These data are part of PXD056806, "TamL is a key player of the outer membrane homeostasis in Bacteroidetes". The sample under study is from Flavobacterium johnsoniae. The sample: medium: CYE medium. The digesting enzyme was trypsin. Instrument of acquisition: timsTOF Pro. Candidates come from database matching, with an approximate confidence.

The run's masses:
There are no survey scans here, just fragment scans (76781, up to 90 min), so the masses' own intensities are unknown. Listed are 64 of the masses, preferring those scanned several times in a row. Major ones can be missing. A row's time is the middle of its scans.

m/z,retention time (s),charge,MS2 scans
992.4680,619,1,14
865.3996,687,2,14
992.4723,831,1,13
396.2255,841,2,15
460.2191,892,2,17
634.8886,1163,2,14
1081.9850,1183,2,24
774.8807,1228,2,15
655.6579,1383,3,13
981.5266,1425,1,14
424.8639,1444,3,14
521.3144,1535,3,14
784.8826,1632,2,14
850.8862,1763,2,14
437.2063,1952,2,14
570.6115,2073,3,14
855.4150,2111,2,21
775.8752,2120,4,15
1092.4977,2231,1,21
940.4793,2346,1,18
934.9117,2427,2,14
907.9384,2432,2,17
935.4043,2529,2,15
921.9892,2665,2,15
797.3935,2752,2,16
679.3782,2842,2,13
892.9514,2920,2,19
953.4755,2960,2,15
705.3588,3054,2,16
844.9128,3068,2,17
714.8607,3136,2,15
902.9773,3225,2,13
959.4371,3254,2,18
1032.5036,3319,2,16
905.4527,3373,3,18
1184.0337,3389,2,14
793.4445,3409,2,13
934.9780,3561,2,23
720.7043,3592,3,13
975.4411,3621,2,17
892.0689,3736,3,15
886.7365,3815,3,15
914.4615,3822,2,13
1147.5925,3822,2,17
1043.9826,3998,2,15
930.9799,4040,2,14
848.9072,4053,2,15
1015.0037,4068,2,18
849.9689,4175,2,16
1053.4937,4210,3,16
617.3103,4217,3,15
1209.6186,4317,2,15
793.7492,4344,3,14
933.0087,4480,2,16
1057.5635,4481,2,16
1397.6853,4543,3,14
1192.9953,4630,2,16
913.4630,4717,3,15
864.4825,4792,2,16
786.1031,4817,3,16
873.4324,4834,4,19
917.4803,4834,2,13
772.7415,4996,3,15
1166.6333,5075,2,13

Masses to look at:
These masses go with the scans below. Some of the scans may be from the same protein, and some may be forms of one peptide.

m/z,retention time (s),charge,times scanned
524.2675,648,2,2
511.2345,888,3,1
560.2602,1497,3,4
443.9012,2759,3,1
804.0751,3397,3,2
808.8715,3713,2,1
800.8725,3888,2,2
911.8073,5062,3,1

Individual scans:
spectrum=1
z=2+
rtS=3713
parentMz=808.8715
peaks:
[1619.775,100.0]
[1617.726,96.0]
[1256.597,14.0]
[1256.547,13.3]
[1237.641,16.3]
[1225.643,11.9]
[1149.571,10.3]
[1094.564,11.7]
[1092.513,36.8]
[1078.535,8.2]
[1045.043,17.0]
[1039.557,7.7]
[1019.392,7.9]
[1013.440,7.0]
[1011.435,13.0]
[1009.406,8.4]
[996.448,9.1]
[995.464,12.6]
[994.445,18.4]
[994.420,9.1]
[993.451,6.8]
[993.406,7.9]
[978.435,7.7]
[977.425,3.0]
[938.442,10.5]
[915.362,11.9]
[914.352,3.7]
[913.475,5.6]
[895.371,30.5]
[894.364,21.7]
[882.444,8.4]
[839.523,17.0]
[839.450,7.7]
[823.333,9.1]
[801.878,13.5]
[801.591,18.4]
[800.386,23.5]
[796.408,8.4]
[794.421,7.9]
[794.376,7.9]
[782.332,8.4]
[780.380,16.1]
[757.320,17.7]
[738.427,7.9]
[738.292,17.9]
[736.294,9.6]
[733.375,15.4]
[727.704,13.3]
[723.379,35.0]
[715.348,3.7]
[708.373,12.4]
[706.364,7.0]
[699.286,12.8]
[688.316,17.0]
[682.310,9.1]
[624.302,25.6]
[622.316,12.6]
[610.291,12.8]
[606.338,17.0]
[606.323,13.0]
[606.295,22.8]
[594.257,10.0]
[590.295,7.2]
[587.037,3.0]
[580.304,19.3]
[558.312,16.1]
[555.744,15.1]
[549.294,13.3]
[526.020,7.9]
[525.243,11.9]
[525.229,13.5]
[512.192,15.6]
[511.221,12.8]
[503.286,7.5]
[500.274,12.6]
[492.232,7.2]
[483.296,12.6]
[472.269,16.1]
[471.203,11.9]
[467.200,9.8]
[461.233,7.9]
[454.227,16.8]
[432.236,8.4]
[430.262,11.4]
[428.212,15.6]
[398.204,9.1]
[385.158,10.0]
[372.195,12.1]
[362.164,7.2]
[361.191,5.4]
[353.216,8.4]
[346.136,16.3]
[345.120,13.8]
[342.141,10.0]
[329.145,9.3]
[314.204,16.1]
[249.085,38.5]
Fragment annotation: 1092.513 -> y10+, 723.379 -> b6+, 624.302 -> b5+, 606.295 -> b5-H2O+, 894.364 -> y8+, 1256.547 -> b11+, 525.243 -> b4+, 736.294 -> y6+, 823.333 -> y7+, 794.421 -> b7+, 492.232 -> y4+, 993.451 -> y9+, 361.191 -> y3+
Match: TM[Oxidation]LYVVASDEMEGR (probable, 90%)

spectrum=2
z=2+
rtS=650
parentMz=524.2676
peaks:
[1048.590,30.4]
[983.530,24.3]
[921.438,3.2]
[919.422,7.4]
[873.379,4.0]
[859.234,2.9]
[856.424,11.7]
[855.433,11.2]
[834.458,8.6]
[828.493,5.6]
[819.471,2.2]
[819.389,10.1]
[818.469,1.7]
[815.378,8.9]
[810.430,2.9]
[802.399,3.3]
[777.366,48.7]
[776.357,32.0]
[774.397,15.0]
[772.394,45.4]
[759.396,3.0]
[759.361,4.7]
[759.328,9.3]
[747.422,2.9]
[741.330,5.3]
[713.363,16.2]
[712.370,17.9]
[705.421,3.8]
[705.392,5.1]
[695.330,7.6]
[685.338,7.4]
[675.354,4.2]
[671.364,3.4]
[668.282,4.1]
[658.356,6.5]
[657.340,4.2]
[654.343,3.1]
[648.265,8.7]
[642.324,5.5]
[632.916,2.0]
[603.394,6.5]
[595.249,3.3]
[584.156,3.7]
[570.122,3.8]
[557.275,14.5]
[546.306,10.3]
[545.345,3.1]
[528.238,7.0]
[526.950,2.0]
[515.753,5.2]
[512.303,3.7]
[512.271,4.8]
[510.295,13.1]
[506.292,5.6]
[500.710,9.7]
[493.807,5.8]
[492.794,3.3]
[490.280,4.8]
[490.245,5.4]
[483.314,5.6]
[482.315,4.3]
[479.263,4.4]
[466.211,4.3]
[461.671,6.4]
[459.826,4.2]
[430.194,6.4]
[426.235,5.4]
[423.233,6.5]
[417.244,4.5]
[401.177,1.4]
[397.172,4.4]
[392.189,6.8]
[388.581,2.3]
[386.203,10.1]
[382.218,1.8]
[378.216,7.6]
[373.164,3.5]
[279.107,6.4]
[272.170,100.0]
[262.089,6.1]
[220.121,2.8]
Fragment annotation: no assignments
Match: no confident match

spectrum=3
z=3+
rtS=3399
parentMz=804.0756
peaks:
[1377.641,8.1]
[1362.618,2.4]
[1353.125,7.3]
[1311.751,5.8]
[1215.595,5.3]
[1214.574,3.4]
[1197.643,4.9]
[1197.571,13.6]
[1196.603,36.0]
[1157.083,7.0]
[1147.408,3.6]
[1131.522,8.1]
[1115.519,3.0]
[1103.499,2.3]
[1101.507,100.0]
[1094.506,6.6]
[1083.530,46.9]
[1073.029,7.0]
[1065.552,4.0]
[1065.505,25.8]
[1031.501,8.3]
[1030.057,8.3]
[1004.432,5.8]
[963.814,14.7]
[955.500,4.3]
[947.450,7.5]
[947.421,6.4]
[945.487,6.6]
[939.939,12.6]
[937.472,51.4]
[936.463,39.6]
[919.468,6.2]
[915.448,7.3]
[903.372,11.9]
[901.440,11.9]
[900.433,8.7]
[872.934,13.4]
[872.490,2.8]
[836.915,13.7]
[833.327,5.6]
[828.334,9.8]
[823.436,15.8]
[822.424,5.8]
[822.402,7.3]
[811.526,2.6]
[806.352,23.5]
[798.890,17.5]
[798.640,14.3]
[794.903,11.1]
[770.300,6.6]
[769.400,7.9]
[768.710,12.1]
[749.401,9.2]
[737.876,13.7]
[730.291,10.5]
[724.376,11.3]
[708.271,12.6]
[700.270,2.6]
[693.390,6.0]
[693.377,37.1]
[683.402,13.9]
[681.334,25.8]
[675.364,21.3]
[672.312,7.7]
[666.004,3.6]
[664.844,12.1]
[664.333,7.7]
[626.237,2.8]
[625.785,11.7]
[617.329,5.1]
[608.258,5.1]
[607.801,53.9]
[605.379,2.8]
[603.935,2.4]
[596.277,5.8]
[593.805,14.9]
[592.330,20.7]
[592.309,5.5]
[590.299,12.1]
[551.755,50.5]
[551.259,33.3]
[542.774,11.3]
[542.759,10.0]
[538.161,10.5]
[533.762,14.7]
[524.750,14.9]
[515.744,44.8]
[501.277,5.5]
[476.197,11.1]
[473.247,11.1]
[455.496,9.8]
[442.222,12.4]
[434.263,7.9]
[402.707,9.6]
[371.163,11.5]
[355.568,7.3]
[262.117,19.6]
Fragment annotation: 1101.507 -> b11+, 607.801 -> b12++, 1083.530 -> y10+, 515.744 -> b10++, 936.463 -> y9+, 693.377 -> y7+, 1196.603 -> y11+, 551.259 -> b11++, 1065.505 -> y10-H2O+, 675.364 -> y7-H2O+, 592.330 -> y6+, 262.117 -> internal FN, 533.762 -> y10-NH3++, 737.876 -> b14++, 1197.571 -> b12-NH3+, 442.222 -> b5+, 590.299 -> y11-NH3++, 901.440 -> b17-NH3++, 794.903 -> b15++, 402.707 -> y8-H2O++, 434.263 -> y4+, 664.333 -> b13++, 915.448 -> b9+, 1073.029 -> b21-H2O++, 822.424 -> y8+, 1214.574 -> b12+
Match: VVGEGKEDTDAIIFNETGTSVTK (secure, 99%)

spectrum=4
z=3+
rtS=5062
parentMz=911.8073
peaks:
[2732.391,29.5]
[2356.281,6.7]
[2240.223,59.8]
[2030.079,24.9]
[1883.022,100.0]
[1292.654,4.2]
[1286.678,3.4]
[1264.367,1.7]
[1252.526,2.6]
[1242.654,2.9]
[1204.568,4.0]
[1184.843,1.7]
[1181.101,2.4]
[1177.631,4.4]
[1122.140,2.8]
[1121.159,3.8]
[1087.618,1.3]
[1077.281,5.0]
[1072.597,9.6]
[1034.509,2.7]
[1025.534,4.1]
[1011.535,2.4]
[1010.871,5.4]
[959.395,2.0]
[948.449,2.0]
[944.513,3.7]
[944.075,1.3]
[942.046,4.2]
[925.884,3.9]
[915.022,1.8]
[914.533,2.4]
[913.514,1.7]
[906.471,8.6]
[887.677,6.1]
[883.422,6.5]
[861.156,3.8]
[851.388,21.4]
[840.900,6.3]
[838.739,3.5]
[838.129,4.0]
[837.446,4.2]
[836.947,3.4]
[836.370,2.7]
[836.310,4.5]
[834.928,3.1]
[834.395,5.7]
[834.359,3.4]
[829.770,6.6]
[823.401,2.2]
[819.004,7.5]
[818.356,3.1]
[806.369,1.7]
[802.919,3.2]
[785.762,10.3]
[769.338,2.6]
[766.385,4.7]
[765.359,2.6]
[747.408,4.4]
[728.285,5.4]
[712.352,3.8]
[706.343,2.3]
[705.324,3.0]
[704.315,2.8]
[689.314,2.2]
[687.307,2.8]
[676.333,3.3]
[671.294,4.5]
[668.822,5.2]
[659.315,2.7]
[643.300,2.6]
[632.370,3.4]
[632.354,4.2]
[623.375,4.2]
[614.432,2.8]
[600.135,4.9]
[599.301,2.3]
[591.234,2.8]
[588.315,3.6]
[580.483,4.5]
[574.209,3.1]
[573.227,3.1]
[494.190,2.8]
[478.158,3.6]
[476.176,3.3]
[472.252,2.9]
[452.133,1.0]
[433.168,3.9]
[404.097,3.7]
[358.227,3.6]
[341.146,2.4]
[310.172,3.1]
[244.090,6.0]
Fragment annotation: 1883.022 -> y17+, 2240.223 -> y20+, 2030.079 -> y18+, 851.388 -> b7+, 1177.631 -> y21++, 837.446 -> y15++ iso1, 834.359 -> b7-NH3+, 836.947 -> y15++, 632.370 -> y5+, 476.176 -> b4-H2O+, 676.333 -> a6+, 574.209 -> b5-NH3+, 573.227 -> b5-H2O+, 494.190 -> b4+, 591.234 -> b5+, 687.307 -> b6-NH3+, 704.315 -> b6+, 341.146 -> internal ENP, 823.401 -> a7+, 948.449 -> b8+, 1087.618 -> y9+
Match: YSENPLFPIANTIADINIDMIGRR (probable, 90%)

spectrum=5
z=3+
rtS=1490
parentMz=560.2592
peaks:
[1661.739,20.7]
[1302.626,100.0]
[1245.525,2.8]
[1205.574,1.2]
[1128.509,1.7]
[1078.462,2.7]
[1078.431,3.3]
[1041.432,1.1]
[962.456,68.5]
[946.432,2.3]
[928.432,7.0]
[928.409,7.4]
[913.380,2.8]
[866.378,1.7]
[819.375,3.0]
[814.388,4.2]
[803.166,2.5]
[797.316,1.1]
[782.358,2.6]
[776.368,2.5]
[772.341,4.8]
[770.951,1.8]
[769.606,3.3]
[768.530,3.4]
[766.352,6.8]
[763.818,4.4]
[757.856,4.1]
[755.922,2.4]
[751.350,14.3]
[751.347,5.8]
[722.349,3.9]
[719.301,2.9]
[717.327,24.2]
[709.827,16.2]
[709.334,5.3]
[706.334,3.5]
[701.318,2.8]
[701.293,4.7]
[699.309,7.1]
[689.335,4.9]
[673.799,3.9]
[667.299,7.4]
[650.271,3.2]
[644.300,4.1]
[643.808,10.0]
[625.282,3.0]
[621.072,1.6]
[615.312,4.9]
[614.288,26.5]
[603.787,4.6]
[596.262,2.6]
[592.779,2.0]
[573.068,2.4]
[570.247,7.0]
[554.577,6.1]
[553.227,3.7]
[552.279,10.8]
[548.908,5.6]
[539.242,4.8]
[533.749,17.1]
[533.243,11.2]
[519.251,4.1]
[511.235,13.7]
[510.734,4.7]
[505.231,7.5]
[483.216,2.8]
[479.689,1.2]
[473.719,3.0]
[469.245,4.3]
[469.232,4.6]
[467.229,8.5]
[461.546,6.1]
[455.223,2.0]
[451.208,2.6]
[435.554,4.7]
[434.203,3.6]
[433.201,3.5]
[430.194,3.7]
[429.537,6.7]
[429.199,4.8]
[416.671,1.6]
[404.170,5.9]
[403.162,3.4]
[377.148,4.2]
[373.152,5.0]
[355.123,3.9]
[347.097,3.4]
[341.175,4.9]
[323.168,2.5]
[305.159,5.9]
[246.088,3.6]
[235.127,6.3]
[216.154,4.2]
Fragment annotation: 1302.626 -> y10+, 962.456 -> y7+, 614.288 -> y4+, 717.327 -> b6+, 751.350 -> y5+, 511.235 -> y12+++, 533.243 -> b9++, 552.279 -> internal PKDPN, 467.229 -> y3+, 928.409 -> b8+, 699.309 -> b6-H2O+, 766.352 -> y12++, 554.577 -> precursor-NH3+++, 709.334 -> y11++, 689.335 -> internal PKDPNH, 539.242 -> y8++, 377.148 -> b3+, 814.388 -> b7+, 433.201 -> y6++, 1205.574 -> y9+
Match: FNDPKDPNHFYER (secure, 99%)

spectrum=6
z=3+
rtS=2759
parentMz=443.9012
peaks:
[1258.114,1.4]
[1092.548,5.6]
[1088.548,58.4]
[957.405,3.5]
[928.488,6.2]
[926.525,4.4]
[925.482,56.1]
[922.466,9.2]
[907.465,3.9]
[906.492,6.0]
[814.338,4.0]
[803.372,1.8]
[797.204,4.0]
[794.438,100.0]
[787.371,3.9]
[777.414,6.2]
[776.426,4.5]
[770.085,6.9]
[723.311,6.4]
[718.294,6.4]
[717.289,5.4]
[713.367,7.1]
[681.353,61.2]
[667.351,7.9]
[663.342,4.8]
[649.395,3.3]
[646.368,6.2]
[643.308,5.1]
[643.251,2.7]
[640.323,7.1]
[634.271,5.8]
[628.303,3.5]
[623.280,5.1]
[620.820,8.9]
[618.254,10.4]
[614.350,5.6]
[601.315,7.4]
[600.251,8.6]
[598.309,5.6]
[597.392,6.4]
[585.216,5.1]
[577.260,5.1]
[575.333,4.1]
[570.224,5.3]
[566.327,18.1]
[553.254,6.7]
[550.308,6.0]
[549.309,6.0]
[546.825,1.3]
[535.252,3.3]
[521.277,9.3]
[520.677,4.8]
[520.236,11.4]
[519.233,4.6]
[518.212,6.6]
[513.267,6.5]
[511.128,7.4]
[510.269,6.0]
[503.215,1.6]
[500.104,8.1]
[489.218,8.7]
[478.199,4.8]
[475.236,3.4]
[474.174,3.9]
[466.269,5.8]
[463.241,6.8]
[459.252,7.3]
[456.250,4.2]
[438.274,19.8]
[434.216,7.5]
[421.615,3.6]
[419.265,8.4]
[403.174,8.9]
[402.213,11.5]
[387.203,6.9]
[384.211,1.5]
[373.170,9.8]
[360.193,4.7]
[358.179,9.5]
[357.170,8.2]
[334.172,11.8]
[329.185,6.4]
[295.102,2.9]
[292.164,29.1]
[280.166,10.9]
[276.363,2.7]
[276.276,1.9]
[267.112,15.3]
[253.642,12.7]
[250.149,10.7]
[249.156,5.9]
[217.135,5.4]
Fragment annotation: 794.438 -> y6+, 681.353 -> y5+, 1088.548 -> y8+, 925.482 -> y7+, 292.164 -> internal YK, 438.274 -> y3+, 566.327 -> y4+, 334.172 -> internal GLY, 520.236 -> internal IDQY, 521.277 -> internal LYMI, 620.820 -> y10-H2O++, 601.315 -> y9++, 387.203 -> b4-H2O+, 463.241 -> y7++, 777.414 -> y6-NH3+, 663.342 -> y5-H2O+, 776.426 -> y6-H2O+, 907.465 -> y7-H2O+, 535.252 -> internal DQYK
Match: AGLYMIDQYKK (secure, 99%)

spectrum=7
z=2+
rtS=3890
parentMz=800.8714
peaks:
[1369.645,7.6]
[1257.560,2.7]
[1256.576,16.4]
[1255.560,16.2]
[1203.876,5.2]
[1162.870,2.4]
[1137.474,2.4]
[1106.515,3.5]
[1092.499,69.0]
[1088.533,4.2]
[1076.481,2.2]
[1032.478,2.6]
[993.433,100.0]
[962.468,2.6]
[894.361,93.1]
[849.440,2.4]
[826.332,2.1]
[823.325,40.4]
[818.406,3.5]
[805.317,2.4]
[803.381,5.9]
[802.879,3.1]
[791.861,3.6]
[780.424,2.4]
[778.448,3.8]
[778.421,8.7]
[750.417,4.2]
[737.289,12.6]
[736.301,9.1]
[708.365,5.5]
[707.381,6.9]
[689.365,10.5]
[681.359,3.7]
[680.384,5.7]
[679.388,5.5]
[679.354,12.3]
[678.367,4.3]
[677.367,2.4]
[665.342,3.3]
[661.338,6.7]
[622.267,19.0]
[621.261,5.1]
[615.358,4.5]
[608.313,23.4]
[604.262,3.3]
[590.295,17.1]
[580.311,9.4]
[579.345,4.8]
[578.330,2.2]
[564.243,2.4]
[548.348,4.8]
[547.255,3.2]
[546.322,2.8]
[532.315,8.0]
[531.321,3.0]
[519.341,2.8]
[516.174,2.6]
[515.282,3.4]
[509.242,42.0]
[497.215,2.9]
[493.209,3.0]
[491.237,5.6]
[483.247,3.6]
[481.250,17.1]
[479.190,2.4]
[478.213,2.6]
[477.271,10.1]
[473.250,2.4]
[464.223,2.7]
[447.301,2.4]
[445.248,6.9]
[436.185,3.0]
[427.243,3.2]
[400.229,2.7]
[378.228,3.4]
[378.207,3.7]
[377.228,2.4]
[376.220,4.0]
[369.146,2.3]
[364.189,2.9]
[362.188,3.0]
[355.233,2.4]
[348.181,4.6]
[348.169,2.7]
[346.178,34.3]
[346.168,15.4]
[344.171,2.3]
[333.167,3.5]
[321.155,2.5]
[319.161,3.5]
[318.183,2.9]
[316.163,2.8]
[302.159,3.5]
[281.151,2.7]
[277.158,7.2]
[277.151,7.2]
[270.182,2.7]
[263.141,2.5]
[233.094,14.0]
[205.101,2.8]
Compared with scan 1, this peptide measures about 16.00 Da lighter. Recurring here: that scan's y6+, y7+, y8+, y9+ and y10+. Shifted by that mass: scan 1's b4+ to 509.242, b5+ to 608.313, b6+ to 707.381, b7+ to 778.421.
Fragment annotation: 993.433 -> y9+, 894.361 -> y8+, 1092.499 -> y10+, 509.242 -> b4+, 823.325 -> y7+, 346.178 -> b3+, 608.313 -> b5+, 481.250 -> a4+, 590.295 -> b5-H2O+, 1255.560 -> y11+, 233.094 -> b2+, 689.365 -> b6-H2O+, 736.301 -> y6+, 778.421 -> b7+, 707.381 -> b6+, 491.237 -> b4-H2O+, 679.388 -> a6+, 621.261 -> y5+, 750.417 -> a7+, 376.220 -> internal LYV, 791.861 -> precursor-H2O++, 318.183 -> a3+, 497.215 -> y9++, 205.101 -> a2+, 270.182 -> internal VVA, 962.468 -> b9-H2O+, 263.141 -> internal YV, 805.317 -> y7-H2O+
Match: TMLYVVASDEMEGR (secure, 99%)

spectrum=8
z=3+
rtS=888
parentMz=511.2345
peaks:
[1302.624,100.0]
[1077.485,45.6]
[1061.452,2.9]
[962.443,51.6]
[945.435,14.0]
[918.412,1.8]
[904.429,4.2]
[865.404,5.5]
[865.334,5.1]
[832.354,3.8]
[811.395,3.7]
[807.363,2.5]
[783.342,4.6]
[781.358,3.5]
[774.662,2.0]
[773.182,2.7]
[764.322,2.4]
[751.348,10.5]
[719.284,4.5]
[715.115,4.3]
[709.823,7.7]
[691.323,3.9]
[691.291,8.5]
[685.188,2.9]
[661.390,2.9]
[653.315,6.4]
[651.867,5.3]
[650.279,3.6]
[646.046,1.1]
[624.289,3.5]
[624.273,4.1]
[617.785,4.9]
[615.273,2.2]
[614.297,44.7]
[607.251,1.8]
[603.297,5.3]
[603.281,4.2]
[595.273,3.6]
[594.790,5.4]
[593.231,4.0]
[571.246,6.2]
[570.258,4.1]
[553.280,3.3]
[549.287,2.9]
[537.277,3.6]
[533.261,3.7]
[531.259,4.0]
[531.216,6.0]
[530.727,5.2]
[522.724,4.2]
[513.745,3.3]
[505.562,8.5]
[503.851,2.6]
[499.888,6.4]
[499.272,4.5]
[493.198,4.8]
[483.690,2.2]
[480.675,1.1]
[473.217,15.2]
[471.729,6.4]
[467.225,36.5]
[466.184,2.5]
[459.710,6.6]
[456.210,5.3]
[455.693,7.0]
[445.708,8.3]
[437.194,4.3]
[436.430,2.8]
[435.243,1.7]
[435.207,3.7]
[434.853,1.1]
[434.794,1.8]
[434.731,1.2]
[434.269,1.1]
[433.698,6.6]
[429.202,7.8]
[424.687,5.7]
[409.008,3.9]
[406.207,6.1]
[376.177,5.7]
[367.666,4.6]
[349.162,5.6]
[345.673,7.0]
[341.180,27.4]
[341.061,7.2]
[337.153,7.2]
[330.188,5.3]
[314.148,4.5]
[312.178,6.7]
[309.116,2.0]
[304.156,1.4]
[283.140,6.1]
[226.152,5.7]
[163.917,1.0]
Compared with scan 5, the neutral mass is about 147.07 Da lighter. Recurring here: that scan's y3+, y4+, y5+, y7+ and y10+. Shifted by that mass, divided by the ion's charge: that scan's b6+ to 570.258 (b5+ here), b9++ to 459.710 (b8++ here).
Fragment annotation: 1302.624 -> y10+, 962.443 -> y7+, 1077.485 -> y8+, 614.297 -> y4+, 467.225 -> y3+, 341.180 -> internal DPK, 473.217 -> y7-NH3++, 945.435 -> y7-NH3+, 751.348 -> y5+, 505.562 -> precursor-NH3+++, 459.710 -> b8++, 376.177 -> y5++, 424.687 -> y6-NH3++, 349.162 -> internal PNH, 865.404 -> y6+, 456.210 -> internal DPKD, 530.727 -> y8-NH3++, 367.666 -> y5-NH3++, 603.281 -> y9++, 570.258 -> b5+, 650.279 -> b6-NH3+, 781.358 -> b7+, 764.322 -> b7-NH3+, 309.116 -> b3-H2O+, 918.412 -> b8+, 304.156 -> y2+
Match: NDPKDPNHFYER (secure, 99%)

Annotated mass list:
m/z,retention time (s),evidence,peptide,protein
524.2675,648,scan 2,not assigned,-
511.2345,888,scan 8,NDPKDPNHFYER,Peptidase family M28 (A0A1M5IP66)
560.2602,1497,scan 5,FNDPKDPNHFYER,Peptidase family M28 (A0A1M5IP66)
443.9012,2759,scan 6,AGLYMIDQYKK,Peptidase family M28 (A0A1M5IP66)
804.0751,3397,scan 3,VVGEGKEDTDAIIFNETGTSVTK,Lipoprotein (A0A1M5P7G3)
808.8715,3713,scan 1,TM[Oxidation]LYVVASDEMEGR,Peptidase family M28 (A0A1M5IP66)
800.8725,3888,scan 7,TMLYVVASDEMEGR,Peptidase family M28 (A0A1M5IP66)
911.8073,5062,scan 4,YSENPLFPIANTIADINIDMIGRR,Peptidase family M28 (A0A1M5IP66)

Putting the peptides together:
- Scans 1, 4, 5, 6, 7 and 8: 5 peptides of Peptidase family M28 (SAMN05444388_102191, A0A1M5IP66). These scans cover residues 45-58, 68-78, 196-219 and 262-274 of its 341 residues.